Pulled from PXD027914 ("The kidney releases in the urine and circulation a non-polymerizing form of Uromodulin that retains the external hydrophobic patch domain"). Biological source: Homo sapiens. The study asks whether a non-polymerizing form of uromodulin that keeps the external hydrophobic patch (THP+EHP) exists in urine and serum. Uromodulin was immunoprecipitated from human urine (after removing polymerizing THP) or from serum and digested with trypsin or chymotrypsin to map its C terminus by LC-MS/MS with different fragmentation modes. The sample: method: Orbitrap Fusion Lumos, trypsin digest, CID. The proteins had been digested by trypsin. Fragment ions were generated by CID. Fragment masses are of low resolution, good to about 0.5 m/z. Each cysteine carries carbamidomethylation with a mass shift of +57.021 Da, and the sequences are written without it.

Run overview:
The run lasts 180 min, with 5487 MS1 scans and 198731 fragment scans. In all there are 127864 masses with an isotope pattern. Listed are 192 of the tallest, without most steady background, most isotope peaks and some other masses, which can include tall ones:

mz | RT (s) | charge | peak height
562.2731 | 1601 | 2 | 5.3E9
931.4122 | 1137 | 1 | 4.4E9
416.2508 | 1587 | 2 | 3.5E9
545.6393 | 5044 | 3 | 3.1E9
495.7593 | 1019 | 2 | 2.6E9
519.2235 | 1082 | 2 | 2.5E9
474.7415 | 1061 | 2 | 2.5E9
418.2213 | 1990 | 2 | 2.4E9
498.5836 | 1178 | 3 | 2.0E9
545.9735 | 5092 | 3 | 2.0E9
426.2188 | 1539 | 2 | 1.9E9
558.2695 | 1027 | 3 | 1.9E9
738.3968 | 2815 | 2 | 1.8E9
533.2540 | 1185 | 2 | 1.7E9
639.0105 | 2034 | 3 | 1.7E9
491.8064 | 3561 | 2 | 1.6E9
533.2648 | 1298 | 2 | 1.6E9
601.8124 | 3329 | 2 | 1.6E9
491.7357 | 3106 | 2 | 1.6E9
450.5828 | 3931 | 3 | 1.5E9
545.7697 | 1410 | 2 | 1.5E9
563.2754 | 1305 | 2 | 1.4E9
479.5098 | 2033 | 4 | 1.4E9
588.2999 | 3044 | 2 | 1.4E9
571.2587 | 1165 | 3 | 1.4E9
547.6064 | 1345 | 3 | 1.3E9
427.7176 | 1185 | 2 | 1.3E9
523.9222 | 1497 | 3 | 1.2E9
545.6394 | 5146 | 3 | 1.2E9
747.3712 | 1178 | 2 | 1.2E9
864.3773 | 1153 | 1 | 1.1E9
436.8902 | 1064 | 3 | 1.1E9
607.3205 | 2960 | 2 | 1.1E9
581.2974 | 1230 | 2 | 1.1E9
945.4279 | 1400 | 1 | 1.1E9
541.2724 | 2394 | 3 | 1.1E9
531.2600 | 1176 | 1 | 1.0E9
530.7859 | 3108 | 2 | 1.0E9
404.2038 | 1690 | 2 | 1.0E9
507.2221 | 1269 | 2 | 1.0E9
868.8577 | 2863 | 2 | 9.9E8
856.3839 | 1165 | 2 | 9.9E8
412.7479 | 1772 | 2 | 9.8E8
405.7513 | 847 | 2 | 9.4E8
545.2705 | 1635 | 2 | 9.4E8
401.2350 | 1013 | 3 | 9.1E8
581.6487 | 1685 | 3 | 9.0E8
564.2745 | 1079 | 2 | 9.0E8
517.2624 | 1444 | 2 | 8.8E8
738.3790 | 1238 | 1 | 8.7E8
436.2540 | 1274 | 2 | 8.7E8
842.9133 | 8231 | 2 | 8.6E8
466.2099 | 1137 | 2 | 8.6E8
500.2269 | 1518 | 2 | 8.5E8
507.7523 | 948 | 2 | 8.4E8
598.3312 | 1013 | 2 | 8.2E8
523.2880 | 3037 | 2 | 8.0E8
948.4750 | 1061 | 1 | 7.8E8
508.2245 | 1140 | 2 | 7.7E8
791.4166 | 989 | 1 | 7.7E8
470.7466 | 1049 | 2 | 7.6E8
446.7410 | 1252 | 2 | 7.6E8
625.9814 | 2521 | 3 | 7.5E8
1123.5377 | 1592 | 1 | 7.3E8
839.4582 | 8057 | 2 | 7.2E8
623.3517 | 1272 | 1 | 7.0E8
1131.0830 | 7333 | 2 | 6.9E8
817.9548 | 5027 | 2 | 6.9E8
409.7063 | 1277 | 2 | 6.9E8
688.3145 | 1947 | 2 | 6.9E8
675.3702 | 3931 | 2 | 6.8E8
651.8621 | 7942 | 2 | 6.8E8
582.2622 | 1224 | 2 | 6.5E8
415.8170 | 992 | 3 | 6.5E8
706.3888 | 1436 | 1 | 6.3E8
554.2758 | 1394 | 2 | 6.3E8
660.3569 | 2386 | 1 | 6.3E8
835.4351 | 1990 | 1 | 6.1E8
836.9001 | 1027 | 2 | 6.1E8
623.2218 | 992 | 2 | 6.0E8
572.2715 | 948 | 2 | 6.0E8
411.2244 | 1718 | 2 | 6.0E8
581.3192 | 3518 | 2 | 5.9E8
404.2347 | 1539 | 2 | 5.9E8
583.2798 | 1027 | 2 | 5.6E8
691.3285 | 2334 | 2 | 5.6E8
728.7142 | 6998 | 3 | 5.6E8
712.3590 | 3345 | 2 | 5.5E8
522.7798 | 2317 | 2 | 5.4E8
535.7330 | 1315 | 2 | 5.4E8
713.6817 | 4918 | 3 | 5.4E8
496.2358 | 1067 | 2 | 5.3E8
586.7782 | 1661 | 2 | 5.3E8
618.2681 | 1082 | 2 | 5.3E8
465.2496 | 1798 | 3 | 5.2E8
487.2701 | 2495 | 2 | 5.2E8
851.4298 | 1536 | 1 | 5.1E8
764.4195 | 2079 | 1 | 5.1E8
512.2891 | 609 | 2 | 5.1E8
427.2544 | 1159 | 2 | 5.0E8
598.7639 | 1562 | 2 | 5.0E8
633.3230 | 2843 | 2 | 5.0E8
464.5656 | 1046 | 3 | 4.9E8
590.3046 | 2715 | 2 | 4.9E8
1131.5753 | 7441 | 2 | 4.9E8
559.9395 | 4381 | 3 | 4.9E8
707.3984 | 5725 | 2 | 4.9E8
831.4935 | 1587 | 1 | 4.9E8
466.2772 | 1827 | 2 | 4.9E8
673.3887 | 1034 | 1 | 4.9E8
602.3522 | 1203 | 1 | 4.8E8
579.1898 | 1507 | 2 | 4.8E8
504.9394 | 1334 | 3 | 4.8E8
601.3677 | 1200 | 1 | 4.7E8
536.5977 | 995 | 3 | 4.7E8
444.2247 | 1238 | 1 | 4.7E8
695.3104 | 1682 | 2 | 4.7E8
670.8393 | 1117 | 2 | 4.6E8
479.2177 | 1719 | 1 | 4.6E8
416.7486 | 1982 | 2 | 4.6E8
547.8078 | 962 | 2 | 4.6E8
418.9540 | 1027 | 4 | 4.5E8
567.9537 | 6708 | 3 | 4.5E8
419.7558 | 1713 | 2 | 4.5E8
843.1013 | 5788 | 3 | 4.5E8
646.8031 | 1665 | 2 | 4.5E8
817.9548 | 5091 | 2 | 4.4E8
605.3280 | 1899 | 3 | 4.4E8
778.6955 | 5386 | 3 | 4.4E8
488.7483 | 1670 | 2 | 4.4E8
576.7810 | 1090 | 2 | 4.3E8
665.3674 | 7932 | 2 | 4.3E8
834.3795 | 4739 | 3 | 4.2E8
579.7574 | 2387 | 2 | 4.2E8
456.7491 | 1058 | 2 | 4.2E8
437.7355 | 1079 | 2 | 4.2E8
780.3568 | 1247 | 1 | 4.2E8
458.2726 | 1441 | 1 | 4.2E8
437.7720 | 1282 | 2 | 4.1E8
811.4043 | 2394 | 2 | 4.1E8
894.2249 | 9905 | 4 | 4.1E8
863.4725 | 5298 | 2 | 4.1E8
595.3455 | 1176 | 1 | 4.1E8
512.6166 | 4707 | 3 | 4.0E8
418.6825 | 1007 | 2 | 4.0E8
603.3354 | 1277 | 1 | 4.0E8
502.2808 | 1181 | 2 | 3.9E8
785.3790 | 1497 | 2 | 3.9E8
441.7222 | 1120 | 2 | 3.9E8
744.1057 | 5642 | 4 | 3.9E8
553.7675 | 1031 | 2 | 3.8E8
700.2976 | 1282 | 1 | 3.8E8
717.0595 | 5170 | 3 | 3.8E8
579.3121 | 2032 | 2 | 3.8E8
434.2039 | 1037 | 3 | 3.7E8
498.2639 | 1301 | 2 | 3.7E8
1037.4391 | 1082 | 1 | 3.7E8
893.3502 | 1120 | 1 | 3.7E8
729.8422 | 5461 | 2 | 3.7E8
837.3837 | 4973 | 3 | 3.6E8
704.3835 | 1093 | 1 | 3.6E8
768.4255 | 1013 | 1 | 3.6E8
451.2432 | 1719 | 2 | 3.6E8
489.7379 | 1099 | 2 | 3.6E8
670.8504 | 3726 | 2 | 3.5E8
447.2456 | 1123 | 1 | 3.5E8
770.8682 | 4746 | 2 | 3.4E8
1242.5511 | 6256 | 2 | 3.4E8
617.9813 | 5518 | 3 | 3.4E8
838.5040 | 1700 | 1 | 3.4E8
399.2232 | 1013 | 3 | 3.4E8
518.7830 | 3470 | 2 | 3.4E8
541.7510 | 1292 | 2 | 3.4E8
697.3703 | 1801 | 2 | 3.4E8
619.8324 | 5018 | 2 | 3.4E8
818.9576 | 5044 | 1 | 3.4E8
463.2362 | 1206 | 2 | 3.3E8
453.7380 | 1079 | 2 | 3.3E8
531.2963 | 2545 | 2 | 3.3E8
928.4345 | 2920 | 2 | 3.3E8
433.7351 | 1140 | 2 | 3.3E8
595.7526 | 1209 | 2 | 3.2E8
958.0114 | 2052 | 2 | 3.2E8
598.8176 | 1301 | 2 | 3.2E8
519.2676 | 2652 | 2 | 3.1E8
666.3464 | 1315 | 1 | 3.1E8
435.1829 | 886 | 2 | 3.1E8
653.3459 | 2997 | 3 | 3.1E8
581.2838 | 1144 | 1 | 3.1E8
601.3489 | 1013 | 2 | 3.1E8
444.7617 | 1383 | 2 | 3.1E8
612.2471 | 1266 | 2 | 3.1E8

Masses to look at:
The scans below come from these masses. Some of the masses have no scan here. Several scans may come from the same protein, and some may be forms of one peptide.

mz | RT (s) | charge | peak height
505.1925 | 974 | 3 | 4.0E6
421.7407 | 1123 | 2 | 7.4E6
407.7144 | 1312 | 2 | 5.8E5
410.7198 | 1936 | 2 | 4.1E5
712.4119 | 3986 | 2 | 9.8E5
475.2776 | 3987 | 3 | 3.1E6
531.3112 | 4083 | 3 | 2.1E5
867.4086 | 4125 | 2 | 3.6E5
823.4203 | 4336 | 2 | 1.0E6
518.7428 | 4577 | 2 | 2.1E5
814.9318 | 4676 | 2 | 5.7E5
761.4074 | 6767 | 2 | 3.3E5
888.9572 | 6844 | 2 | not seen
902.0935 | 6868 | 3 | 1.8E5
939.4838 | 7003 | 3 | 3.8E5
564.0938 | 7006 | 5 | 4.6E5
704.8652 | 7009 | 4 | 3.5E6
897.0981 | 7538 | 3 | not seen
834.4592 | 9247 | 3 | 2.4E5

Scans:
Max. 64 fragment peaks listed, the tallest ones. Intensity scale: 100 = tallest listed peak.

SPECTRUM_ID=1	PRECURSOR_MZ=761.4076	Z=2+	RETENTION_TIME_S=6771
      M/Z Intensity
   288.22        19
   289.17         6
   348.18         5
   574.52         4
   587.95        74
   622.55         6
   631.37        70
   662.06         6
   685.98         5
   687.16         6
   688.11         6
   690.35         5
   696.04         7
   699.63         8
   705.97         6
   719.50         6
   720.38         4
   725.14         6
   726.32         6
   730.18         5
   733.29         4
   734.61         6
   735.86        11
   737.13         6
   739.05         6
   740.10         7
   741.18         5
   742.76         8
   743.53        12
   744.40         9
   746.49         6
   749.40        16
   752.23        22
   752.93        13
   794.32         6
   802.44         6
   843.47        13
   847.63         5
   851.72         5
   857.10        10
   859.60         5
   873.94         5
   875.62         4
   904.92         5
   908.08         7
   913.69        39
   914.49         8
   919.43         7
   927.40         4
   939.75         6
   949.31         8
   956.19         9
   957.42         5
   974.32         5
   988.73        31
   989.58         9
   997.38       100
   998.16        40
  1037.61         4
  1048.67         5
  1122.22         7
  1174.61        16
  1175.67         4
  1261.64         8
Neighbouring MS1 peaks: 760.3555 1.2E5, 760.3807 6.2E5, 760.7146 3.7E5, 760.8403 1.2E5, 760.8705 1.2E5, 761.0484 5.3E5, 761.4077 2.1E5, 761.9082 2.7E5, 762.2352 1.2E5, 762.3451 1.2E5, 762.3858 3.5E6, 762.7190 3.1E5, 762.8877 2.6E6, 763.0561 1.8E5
Potential peptides:
1. FISPGAFNGLTELR | secure, 98%
Source protein: Leucine-rich repeat-containing protein 15 (LRRC15, Q8TF66)
Fragment matches: y2 at 288.22 | b3 at 348.18 | y11++ at 587.95 | y5 at 631.37 | b7 at 720.38 | prec-H2O++ at 752.23 | y7 at 802.44 | y8 at 949.31 | y11 at 1174.61 | y11 M+1 at 1175.67 | y12 at 1261.64

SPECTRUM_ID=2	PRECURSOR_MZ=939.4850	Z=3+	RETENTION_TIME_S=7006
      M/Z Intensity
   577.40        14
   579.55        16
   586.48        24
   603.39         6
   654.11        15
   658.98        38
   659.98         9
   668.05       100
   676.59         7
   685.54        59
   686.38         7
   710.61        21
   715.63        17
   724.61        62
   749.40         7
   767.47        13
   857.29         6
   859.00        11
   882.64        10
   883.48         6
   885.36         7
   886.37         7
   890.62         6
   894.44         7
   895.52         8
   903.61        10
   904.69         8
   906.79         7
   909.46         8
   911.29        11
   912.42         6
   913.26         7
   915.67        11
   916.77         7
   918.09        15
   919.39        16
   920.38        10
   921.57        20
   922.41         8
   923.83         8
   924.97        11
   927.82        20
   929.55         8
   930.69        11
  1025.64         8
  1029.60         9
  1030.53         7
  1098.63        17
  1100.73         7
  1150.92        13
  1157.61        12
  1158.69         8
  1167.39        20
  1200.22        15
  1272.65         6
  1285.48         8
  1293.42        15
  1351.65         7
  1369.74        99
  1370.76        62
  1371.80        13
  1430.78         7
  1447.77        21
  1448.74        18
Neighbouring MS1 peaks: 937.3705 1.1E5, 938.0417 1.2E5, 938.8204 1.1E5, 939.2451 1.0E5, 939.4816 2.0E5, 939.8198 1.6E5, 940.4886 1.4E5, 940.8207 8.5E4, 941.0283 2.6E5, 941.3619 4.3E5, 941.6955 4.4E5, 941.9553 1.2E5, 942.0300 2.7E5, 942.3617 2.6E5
Potential peptides:
1. ELQLHGNHLEYIPDGAFDHLVGLTK | secure, 99%
Source protein: Leucine-rich repeat-containing protein 15 (LRRC15, Q8TF66)
Fragment matches: y11++ at 579.55 | b10++ or y16-H2O+++ at 586.48 | b5-H2O at 603.39 | b11++ at 668.05 | y13++ at 685.54 | b12++ at 724.61 | y7-H2O at 749.40 | y7 at 767.47 | b15++ or y23+++ at 859.00 | y8 at 882.64 | y8 M+1 at 883.48 | b16++ at 894.44 | b8 at 929.55 | b18++ at 1025.64 | y9 at 1029.60 | y9 M+1 at 1030.53 | y20++ at 1098.63 | y10 at 1100.73 | b20++ at 1150.92 | y11 at 1157.61 | y11 M+1 at 1158.69 | y21++ at 1167.39 | b21++ at 1200.22 | y12 at 1272.65 | b23++ at 1285.48 | y13 at 1369.74 | y13 M+1 at 1370.76 | b12-NH3 at 1430.78 | b12 at 1447.77 | b12 M+1 at 1448.74

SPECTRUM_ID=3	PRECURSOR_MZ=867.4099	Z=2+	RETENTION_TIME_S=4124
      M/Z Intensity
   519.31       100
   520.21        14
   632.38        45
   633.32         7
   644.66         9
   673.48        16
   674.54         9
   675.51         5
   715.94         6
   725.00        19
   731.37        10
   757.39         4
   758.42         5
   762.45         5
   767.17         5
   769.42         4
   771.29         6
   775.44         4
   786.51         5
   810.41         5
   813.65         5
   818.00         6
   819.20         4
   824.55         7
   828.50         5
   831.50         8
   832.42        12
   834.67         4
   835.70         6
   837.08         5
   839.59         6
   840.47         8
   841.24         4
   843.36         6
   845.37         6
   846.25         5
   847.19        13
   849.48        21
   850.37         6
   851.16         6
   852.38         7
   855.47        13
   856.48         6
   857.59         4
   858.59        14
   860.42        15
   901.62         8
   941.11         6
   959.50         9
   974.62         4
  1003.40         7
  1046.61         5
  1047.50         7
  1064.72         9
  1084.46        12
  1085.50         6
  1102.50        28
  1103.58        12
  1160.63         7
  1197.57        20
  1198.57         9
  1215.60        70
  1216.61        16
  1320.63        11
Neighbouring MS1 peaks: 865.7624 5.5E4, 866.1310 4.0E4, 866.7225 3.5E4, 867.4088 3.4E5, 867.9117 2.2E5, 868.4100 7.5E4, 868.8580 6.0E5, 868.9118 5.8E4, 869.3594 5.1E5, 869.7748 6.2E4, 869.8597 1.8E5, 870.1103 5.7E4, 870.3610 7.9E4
Potential peptides:
1. VWQCGGSVEVLPCSR | secure, 99%
Source protein: Polypeptide N-acetylgalactosaminyltransferase 18 (GALNT18, Q6P9A2)
Fragment matches: y4 at 519.31 | y4 M+1 at 520.21 | y5 at 632.38 | y5 M+1 at 633.32 | y13++ at 725.00 | y6 at 731.37 | b7-H2O at 757.39 | b7 at 775.44 | y14++ at 818.00 | y7-NH3 at 843.36 | prec-H2O++ at 858.59 | y7 at 860.42 | y8 at 959.50 | b9 at 1003.40 | y9 at 1046.61 | b10-H2O at 1084.46 | b10 at 1102.50 | y10 at 1103.58 | y11 at 1160.63 | b11-H2O at 1197.57 | b11 at 1215.60 | b11 M+1 at 1216.61 | y12 at 1320.63

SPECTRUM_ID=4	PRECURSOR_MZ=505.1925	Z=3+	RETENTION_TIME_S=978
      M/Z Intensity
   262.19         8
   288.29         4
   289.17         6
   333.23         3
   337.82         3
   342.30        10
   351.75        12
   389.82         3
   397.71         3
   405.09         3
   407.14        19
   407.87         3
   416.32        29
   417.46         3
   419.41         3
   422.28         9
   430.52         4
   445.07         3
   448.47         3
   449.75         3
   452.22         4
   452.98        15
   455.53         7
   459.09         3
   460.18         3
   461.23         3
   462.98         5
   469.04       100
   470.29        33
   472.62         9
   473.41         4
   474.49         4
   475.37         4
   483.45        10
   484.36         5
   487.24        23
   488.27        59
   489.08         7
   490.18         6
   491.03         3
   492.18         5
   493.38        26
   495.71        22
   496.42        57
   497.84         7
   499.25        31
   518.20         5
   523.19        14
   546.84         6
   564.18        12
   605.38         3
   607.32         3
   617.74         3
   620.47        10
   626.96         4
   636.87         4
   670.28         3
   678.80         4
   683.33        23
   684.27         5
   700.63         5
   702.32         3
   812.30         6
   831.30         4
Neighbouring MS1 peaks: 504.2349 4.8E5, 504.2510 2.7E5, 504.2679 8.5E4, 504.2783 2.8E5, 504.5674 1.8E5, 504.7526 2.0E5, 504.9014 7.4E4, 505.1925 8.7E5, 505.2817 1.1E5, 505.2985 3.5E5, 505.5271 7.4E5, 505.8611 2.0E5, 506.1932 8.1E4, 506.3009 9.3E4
Potential peptides:
1. YHGCPSECTCSR | secure, 99%
Source protein: Leucine-rich repeat-containing protein 15 (LRRC15, Q8TF66)
Fragment matches: y2 at 262.19 | y5++ at 342.30 | b6++ at 351.75 | y6++ or b7-H2O++ at 407.14 | b7++ at 416.32 | y3 at 422.28 | b8-H2O++ at 487.24 | b8++ at 496.42 | b4 at 518.20 | y4 at 523.19 | y10++ at 607.32 | b11++ at 670.28 | y5 at 683.33 | b6 at 702.32 | y6 at 812.30 | b7 at 831.30

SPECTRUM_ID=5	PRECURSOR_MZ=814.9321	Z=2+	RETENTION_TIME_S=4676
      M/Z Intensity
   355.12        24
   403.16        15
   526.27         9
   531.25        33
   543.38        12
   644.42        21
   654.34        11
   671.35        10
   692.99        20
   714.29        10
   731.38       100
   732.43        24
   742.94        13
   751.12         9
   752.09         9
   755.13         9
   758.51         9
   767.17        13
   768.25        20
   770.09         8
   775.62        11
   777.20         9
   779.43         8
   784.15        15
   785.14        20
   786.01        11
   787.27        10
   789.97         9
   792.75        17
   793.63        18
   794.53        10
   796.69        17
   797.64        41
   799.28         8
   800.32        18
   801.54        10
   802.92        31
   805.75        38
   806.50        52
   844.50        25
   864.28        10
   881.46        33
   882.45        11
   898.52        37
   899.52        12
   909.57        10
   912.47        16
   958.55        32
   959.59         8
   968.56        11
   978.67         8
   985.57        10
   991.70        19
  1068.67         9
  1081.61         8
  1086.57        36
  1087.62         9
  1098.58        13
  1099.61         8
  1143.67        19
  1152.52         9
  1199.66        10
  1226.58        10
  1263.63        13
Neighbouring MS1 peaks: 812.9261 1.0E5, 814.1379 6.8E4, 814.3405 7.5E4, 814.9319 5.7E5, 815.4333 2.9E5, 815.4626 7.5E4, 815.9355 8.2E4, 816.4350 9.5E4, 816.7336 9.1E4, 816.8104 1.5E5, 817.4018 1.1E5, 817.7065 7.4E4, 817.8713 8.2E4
Potential peptides:
1. MLANLQNISLQNNR | secure, 99%
Source protein: Leucine-rich repeat-containing protein 15 (LRRC15, Q8TF66)
Fragment matches: y3 at 403.16 | b5-NH3 at 526.27 | y4 at 531.25 | b5 at 543.38 | y5 at 644.42 | b6-NH3 at 654.34 | b6 at 671.35 | y12++ at 692.99 | y6 at 731.38 | y6 M+1 at 732.43 | prec-H2O++ at 805.75 | y7 at 844.50 | b8-NH3 at 881.46 | b8-NH3 M+1 at 882.45 | b8 at 898.52 | b8 M+1 at 899.52 | y8 at 958.55 | y8 M+1 at 959.59 | b9-NH3 at 968.56 | b9 at 985.57 | b10-NH3 at 1081.61 | y9 at 1086.57 | y9 M+1 at 1087.62 | b10 at 1098.58 | b10 M+1 at 1099.61 | y10 at 1199.66 | b11 at 1226.58

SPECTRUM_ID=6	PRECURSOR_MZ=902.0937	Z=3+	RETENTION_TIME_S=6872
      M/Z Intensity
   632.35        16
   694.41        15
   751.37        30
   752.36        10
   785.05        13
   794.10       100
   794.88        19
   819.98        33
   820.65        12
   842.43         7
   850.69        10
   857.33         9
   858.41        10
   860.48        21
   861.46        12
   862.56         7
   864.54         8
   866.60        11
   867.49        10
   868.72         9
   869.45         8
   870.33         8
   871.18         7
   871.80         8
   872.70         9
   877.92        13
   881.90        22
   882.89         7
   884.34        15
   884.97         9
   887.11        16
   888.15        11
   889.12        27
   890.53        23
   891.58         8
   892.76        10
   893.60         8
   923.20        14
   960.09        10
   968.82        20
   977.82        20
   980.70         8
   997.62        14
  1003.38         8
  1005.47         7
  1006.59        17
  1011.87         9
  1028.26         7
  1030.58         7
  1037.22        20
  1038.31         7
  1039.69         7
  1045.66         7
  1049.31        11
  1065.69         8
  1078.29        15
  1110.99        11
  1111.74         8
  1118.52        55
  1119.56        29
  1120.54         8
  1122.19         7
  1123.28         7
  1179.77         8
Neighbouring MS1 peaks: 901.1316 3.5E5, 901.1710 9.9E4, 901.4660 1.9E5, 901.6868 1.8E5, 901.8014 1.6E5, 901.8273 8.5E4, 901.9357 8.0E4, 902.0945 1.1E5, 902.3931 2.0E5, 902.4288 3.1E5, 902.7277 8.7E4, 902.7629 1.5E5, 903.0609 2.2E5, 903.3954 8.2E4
Potential peptides:
1. SHVYM[Oxidation]AWNIPQEDSGIDIGDITAR | secure, 99%
Source protein: Polypeptide N-acetylgalactosaminyltransferase 18 (GALNT18, Q6P9A2)
Fragment matches: y6 at 632.35 | y15++ at 794.10 | y8-H2O at 842.43 | y16++ at 850.69 | y8 at 860.48 | y8 M+1 at 861.46 | b15++ at 866.60 | b16++ at 923.20 | b17++ at 980.70 | b8 at 1005.47 | y10 at 1030.58 | b18++ at 1037.22 | b19++ at 1065.69 | b9 at 1118.52 | b9 M+1 at 1119.56 | b20++ at 1123.28 | b21++ at 1179.77

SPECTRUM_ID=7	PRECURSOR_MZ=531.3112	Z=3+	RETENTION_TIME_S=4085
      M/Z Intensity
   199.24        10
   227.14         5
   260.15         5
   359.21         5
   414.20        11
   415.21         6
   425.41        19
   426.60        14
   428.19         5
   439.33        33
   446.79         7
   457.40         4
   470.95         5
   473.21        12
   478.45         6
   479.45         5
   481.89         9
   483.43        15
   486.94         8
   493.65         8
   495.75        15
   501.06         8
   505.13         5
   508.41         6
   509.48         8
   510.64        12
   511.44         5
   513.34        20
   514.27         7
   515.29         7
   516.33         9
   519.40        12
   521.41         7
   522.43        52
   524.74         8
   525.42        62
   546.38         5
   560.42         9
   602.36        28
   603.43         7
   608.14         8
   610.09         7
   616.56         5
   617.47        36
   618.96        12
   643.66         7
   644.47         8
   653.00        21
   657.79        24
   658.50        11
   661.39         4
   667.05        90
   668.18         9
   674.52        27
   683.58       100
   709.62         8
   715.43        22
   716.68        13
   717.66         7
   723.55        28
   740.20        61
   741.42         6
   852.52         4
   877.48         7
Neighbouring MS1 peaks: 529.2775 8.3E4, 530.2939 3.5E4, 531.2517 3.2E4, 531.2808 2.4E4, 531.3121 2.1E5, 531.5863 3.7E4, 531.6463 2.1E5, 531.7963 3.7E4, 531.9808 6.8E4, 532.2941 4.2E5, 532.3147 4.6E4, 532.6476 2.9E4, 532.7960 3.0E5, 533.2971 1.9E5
Potential peptides:
1. IIERLDHLENVIK | secure, 99%
Source protein: Polypeptide N-acetylgalactosaminyltransferase 18 (GALNT18, Q6P9A2)
Fragment matches: a2 at 199.24 | b2 at 227.14 | y2 at 260.15 | y3 at 359.21 | b7++ at 439.33 | y4 at 473.21 | b8-H2O++ at 486.94 | b8++ at 495.75 | prec-H2O+++ at 525.42 | b9++ at 560.42 | y5 at 602.36 | y5 M+1 at 603.43 | b10++ at 617.47 | y10++ at 618.96 | b11-H2O++ at 657.79 | b11++ at 667.05 | y11-H2O++ at 674.52 | y11++ at 683.58 | y6 at 715.43 | b12++ at 723.55 | y12++ or b6 at 740.20 | y7 at 852.52 | b7 at 877.48

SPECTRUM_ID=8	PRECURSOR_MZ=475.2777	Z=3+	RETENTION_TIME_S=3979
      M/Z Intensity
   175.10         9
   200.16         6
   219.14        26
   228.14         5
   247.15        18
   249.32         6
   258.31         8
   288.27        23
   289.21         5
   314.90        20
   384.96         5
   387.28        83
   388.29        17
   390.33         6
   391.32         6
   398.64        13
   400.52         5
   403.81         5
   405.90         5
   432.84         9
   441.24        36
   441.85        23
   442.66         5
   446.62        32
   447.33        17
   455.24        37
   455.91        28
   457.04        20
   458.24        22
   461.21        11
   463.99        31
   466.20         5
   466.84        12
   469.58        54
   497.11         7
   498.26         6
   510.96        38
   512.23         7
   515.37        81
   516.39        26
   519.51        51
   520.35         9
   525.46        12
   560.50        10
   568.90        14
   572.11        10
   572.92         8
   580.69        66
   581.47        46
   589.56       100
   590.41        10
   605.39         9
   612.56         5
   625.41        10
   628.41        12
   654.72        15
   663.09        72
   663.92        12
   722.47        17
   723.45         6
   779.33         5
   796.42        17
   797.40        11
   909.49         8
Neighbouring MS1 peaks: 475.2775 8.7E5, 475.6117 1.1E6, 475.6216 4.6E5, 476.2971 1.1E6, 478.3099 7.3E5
Potential peptides:
1. VFQHLGNLQVLR | secure, 99%
Source protein: Leucine-rich repeat-containing protein 15 (LRRC15, Q8TF66)
Fragment matches: y1 at 175.10 | a2 at 219.14 | b2 at 247.15 | y4++ at 258.31 | y2 at 288.27 | y5++ at 314.90 | y3 at 387.28 | y3 M+1 at 388.29 | b7++ at 398.64 | y7++ at 400.52 | b8++ at 455.24 | prec-H2O+++ at 469.58 | b4 at 512.23 | y4 at 515.37 | y4 M+1 at 516.39 | b9++ at 519.51 | y9++ at 525.46 | b10++ at 568.90 | y10++ at 589.56 | b5 or b11++ at 625.41 | y5 at 628.41 | y11++ at 663.09 | b7 at 796.42 | b7 M+1 at 797.40 | b8 at 909.49

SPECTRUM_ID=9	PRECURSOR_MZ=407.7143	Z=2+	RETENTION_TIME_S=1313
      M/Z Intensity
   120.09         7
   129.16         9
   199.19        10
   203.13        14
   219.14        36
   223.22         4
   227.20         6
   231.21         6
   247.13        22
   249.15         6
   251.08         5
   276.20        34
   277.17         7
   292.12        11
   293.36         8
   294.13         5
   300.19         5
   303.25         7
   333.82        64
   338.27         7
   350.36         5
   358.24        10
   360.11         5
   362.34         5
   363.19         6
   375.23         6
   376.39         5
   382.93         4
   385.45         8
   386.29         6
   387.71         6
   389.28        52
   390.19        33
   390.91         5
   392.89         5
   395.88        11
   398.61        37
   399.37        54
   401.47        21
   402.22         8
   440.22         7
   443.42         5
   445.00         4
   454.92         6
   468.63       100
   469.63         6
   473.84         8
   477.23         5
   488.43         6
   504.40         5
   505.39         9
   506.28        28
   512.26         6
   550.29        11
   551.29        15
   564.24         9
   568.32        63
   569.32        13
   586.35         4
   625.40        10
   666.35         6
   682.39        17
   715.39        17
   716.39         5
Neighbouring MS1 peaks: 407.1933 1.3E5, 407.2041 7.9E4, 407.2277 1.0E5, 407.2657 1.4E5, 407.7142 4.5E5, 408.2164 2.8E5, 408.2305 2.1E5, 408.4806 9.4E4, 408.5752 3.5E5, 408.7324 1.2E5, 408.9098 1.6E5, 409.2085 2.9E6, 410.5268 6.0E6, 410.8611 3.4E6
Potential peptides:
1. VFQHLGN | secure, 99%
Source protein: Leucine-rich repeat-containing protein 15 (LRRC15, Q8TF66)
Fragment matches: immonium F at 120.09 | a2 at 219.14 | b2 at 247.13 | y3 at 303.25 | b3-NH3 at 358.24 | b3 at 375.23 | prec-H2O++ at 398.61 | y4 at 440.22 | b4 at 512.26 | y5-H2O at 550.29 | y5-NH3 at 551.29 | y5 at 568.32 | y5 M+1 at 569.32 | b5 at 625.40 | b6 at 682.39 | y6 at 715.39 | y6 M+1 at 716.39

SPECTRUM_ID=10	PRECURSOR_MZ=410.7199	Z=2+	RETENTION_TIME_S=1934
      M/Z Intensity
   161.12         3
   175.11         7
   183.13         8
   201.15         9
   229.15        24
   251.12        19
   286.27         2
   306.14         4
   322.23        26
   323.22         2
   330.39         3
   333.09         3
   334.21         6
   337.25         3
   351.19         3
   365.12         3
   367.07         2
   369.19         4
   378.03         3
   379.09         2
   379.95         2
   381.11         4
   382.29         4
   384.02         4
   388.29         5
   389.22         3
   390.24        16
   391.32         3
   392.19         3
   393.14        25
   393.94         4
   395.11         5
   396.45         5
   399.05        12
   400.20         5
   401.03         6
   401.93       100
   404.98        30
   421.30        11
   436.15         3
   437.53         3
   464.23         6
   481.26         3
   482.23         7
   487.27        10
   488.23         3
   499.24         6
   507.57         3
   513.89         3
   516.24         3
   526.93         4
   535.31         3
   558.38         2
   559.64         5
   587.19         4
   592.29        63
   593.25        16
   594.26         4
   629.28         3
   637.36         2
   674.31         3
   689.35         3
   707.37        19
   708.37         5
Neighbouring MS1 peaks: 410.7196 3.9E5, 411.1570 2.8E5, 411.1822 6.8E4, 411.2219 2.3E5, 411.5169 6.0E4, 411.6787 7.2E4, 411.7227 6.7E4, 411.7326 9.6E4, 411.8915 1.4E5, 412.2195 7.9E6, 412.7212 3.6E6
Potential peptides:
1. LDGNVFR | secure, 99%
Source protein: Leucine-rich repeat-containing protein 15 (LRRC15, Q8TF66)
Fragment matches: y1 at 175.11 | a2 at 201.15 | b2 at 229.15 | y2 at 322.23 | prec-H2O++ at 401.93 | y3 at 421.30 | b5-H2O at 481.26 | b5-NH3 at 482.23 | b5 at 499.24 | y4 at 535.31 | y5 at 592.29 | y5 M+1 at 593.25 | b6-NH3 at 629.28 | y6-H2O at 689.35 | y6 at 707.37 | y6 M+1 at 708.37

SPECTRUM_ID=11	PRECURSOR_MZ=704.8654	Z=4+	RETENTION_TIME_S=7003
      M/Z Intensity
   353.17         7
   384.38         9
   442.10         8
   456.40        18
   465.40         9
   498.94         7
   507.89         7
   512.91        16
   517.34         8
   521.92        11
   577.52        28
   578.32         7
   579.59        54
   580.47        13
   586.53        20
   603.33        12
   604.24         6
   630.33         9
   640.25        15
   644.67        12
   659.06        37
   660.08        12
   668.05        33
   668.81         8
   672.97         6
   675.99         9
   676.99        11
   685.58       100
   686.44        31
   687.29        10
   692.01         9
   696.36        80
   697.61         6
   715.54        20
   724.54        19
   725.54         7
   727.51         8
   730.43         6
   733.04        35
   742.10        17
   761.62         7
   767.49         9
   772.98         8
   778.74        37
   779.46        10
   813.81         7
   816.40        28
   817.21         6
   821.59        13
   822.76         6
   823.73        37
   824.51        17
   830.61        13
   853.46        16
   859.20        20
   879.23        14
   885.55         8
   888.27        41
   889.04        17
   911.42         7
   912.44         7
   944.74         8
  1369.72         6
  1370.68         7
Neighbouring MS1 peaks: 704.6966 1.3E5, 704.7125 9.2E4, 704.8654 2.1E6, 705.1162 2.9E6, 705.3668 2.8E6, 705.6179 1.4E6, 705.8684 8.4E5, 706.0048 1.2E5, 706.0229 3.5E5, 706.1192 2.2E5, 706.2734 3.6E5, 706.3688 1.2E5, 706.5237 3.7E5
The same neutral mass as scan 2, in a different charge state and at about the same time. The peaks in common include scan 2's b11++, b12++, y7, y11++, y13 and y13++.
Potential peptides:
1. ELQLHGNHLEYIPDGAFDHLVGLTK | secure, 99%
Source protein: Leucine-rich repeat-containing protein 15 (LRRC15, Q8TF66)
Fragment matches: b3-H2O at 353.17 | y7++ at 384.38 | y8++ at 442.10 | b8++ at 465.40 | y5 at 517.34 | b9++ at 521.92 | y11++ at 579.59 | b10++ or y16-H2O+++ at 586.53 | b5-H2O at 603.33 | y6 at 630.33 | b11++ at 668.05 | y18+++ at 675.99 | y13++ at 685.58 | b12-H2O++ at 715.54 | b12++ at 724.54 | y20+++ or y14-H2O++ at 733.04 | y14++ at 742.10 | y7 at 767.49 | b13++ at 772.98 | y21+++ at 778.74 | y22+++ at 816.40 | b14-H2O++ at 821.59 | y15++ at 823.73 | b14++ at 830.61 | b15++ at 859.20 | b16-H2O++ at 885.55 | y16++ at 888.27 | b8-H2O at 911.42 | y17++ at 944.74 | y13 at 1369.72

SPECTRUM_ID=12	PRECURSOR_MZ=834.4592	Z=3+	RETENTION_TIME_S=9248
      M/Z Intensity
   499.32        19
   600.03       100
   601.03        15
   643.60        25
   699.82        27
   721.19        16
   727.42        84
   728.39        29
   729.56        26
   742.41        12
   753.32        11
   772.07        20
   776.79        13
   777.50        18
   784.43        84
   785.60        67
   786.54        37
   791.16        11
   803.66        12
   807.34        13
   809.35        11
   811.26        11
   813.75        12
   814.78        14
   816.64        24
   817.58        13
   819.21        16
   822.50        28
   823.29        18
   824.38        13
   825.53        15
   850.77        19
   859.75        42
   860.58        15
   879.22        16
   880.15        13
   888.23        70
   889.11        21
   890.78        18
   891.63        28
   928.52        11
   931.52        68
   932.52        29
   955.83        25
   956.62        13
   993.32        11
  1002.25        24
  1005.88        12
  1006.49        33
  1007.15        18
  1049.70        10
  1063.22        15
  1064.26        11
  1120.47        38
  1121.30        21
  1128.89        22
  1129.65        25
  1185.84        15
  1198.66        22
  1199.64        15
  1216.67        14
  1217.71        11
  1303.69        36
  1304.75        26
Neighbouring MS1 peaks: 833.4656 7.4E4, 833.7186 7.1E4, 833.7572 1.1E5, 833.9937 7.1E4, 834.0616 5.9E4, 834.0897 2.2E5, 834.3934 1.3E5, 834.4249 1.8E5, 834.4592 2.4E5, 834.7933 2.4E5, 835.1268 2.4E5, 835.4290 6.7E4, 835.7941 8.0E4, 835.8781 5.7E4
Potential peptides:
1. LTLFGNSLKELSPGIFGPMPNLR | probable, 90%
Source protein: Leucine-rich repeat-containing protein 15 (LRRC15, Q8TF66)
Fragment matches: y4 at 499.32 | y11++ at 600.03 | y12++ or b12-H2O++ at 643.60 | y13++ at 699.82 | y6 at 727.42 | y6 M+1 at 728.39 | y7 at 784.43 | b16++ at 859.75 | b17++ at 888.23 | y17++ at 928.52 | y8 at 931.52 | y8 M+1 at 932.52 | b19++ at 1002.25 | y11 at 1198.66 | y11 M+1 at 1199.64 | b11 at 1216.67 | b11 M+1 at 1217.71 | b12 at 1303.69 | b12 M+1 at 1304.75

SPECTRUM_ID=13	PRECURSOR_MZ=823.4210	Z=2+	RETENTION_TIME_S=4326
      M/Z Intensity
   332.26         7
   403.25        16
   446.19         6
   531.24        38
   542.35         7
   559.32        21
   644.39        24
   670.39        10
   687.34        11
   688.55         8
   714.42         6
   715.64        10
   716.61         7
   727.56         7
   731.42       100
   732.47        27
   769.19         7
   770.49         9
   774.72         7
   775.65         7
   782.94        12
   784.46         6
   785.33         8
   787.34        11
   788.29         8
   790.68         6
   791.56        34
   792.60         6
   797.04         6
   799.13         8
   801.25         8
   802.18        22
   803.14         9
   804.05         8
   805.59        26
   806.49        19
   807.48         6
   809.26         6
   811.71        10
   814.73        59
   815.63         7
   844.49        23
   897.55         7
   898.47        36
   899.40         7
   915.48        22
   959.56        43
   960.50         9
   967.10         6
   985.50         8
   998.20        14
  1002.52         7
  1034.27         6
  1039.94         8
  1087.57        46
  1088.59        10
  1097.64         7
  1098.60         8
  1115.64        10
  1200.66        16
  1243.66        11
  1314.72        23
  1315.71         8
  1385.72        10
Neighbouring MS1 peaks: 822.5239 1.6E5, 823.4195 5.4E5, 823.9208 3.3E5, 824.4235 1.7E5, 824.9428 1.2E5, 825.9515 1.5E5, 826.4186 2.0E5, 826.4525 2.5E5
Against scan 5, this peptide measures about 16.98 Da heavier. The peaks in common include that scan's y3, y4, y5, y6 and y7. Moved by the same mass: that scan's b8 to 915.48, b9 to 1002.52, b10 to 1115.64, b11 to 1243.66.
Potential peptides:
1. M[Oxidation]LANLQN[Deamidated]ISLQNNR | secure, 98%
Source protein: Leucine-rich repeat-containing protein 15 (LRRC15, Q8TF66)
Fragment matches: b3 at 332.26 | y3 at 403.25 | b4 at 446.19 | y4 at 531.24 | b5-NH3 at 542.35 | b5 at 559.32 | y5 at 644.39 | b6-NH3 at 670.39 | b6 at 687.34 | y6-NH3 at 714.42 | y6 at 731.42 | y6 M+1 at 732.47 | b7-H2O at 784.46 | b7-NH3 at 785.33 | prec-H2O++ at 814.73 | y7 at 844.49 | b8-H2O at 897.55 | b8-NH3 at 898.47 | b8-NH3 M+1 at 899.40 | b8 at 915.48 | y8 at 959.56 | y8 M+1 at 960.50 | b9-NH3 at 985.50 | b9 at 1002.52 | y9 at 1087.57 | y9 M+1 at 1088.59 | b10-H2O at 1097.64 | b10-NH3 at 1098.60 | b10 at 1115.64 | y10 at 1200.66 | b11 at 1243.66 | y11 at 1314.72 | y11 M+1 at 1315.71 | y12 at 1385.72

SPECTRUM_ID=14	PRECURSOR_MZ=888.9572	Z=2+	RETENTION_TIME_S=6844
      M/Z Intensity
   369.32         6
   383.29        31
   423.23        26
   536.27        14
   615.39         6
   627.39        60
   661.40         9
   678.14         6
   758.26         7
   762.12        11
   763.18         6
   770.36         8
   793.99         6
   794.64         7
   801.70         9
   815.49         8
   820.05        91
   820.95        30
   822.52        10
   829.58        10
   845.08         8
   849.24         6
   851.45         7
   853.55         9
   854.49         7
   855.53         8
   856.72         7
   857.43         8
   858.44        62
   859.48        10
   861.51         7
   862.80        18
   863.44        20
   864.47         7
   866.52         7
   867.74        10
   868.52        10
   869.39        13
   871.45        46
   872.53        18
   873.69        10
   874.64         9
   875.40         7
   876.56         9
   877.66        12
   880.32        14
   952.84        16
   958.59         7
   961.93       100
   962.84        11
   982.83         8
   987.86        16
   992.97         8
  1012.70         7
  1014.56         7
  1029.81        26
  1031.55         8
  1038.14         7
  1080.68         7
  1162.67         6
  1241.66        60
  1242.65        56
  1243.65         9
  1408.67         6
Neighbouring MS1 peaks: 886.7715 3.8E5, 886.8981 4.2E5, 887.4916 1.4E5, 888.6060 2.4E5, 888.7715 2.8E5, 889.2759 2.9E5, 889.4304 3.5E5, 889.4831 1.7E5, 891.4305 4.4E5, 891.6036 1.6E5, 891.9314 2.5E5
Potential peptides:
1. CYVIPLN[Deamidated]TSIVM[Oxidation]PPR | uncertain, 55%
Source protein: Integral membrane protein 2B (ITM2B, Q9Y287), if the peptide is right
Fragment matches: y3 at 369.32 | b3 at 423.23 | b4 at 536.27 | y12++ at 678.14 | y7 at 815.49 | b7 at 861.51 | prec-H2O++ at 880.32 | y9-NH3 at 1014.56 | b10 at 1162.67 | y11 at 1241.66 | y11 M+1 at 1242.65 | b12 at 1408.67

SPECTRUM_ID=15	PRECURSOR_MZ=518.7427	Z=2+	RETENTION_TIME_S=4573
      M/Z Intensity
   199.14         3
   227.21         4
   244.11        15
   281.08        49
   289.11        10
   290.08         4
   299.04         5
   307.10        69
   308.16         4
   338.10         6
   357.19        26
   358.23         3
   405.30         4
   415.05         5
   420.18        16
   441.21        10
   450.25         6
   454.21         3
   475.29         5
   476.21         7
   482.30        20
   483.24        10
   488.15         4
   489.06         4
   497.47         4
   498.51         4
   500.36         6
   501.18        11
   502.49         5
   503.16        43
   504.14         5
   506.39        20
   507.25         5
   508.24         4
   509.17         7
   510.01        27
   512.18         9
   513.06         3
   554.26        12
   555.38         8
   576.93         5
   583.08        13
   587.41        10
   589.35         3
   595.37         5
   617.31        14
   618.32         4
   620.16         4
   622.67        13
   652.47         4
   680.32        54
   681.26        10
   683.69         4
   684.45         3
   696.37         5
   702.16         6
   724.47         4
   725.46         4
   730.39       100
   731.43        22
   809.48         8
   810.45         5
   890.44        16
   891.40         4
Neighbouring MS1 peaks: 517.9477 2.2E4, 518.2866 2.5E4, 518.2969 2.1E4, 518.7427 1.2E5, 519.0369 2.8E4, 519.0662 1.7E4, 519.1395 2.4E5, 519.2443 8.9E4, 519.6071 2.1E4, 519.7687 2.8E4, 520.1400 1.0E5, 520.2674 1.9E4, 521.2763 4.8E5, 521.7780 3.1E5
Potential peptides:
1. DQLPYICQ | secure, 99%
Source protein: Tetranectin (CLEC3B, P05452)
Fragment matches: b2-NH3 at 227.21 | b2 at 244.11 | y2-H2O at 289.11 | y2 at 307.10 | b3 at 357.19 | b3 M+1 at 358.23 | y3 at 420.18 | b4 at 454.21 | prec-H2O++ at 510.01 | a5 at 589.35 | b5 at 617.31 | b5 M+1 at 618.32 | y5 at 680.32 | y5 M+1 at 681.26 | b6 at 730.39 | b6 M+1 at 731.43 | b7 at 890.44 | b7 M+1 at 891.40

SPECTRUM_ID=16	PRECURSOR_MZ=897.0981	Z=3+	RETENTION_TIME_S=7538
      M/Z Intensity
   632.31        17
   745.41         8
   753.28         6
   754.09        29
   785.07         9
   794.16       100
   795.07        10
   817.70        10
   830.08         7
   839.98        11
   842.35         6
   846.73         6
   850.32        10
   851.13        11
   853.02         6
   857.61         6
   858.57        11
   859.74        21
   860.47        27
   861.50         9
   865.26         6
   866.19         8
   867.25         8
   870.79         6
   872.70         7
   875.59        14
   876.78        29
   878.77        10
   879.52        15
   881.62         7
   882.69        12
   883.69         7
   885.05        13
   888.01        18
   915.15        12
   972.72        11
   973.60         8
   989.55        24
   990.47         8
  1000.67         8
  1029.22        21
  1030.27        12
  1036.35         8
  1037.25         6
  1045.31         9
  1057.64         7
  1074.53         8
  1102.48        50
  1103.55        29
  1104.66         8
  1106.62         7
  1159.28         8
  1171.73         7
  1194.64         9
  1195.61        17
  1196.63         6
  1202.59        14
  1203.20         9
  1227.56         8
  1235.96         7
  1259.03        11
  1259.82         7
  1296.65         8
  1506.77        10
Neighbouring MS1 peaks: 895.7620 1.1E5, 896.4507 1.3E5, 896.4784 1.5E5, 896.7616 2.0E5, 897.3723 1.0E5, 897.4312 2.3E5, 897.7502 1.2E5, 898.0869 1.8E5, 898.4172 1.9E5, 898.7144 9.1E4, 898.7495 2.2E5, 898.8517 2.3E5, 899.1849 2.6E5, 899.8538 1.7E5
Potential peptides:
1. SHVYMAWNIPQEDSGIDIGDITAR picked at isotope +1 | secure, 99%
Source protein: Polypeptide N-acetylgalactosaminyltransferase 18 (GALNT18, Q6P9A2)
Fragment matches: y6 at 632.31 | y7 or y14++ at 745.41 | y15-H2O++ at 785.07 | y15++ at 794.16 | b14++ at 830.08 | b15++ at 858.57 | y8 at 860.47 | y8 M+1 at 861.50 | b16++ at 915.15 | b17++ at 972.72 | b8 at 989.55 | b8 M+1 at 990.47 | y18++ at 1000.67 | b18++ at 1029.22 | y19++ at 1036.35 | b19++ at 1057.64 | a9 at 1074.53 | b9 at 1102.48 | b9 M+1 at 1103.55 | b21++ at 1171.73

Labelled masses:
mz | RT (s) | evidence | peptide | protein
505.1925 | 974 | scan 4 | YHGCPSECTCSR | LRRC15
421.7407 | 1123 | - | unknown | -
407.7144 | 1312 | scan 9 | VFQHLGN | LRRC15
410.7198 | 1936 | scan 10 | LDGNVFR | LRRC15
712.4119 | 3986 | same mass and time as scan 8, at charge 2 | VFQHLGNLQVLR | LRRC15
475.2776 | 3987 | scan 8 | VFQHLGNLQVLR | LRRC15
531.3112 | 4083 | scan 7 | IIERLDHLENVIK | GALNT18
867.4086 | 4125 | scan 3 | VWQCGGSVEVLPCSR | GALNT18
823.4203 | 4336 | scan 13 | M[Oxidation]LANLQN[Deamidated]ISLQNNR | LRRC15
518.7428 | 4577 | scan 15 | DQLPYICQ | CLEC3B
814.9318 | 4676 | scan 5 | MLANLQNISLQNNR | LRRC15
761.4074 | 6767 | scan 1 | FISPGAFNGLTELR | LRRC15
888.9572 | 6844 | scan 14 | CYVIPLN[Deamidated]TSIVM[Oxidation]PPR (uncertain) | ITM2B, if the peptide is right
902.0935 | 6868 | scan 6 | SHVYM[Oxidation]AWNIPQEDSGIDIGDITAR | GALNT18
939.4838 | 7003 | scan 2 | ELQLHGNHLEYIPDGAFDHLVGLTK | LRRC15
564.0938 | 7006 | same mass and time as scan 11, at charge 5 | ELQLHGNHLEYIPDGAFDHLVGLTK | LRRC15
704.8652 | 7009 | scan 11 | ELQLHGNHLEYIPDGAFDHLVGLTK | LRRC15
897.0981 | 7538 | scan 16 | SHVYMAWNIPQEDSGIDIGDITAR picked at isotope +1 | GALNT18
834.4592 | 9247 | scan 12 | LTLFGNSLKELSPGIFGPMPNLR | LRRC15

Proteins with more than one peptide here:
- Scans 1, 2, 4, 5, 8, 9, 10, 11, 12 and 13: 8 peptides of Leucine-rich repeat-containing protein 15 (LRRC15, Q8TF66). These scans cover residues 22-33, 153-177, 192-203, 274-296, 331-344 and 356-376 of its 581 residues.
- Scans 3, 6, 7 and 16: 3 peptides of Polypeptide N-acetylgalactosaminyltransferase 18 (GALNT18, Q6P9A2). These scans cover residues 62-74, 365-379 and 415-438 of its 607 residues.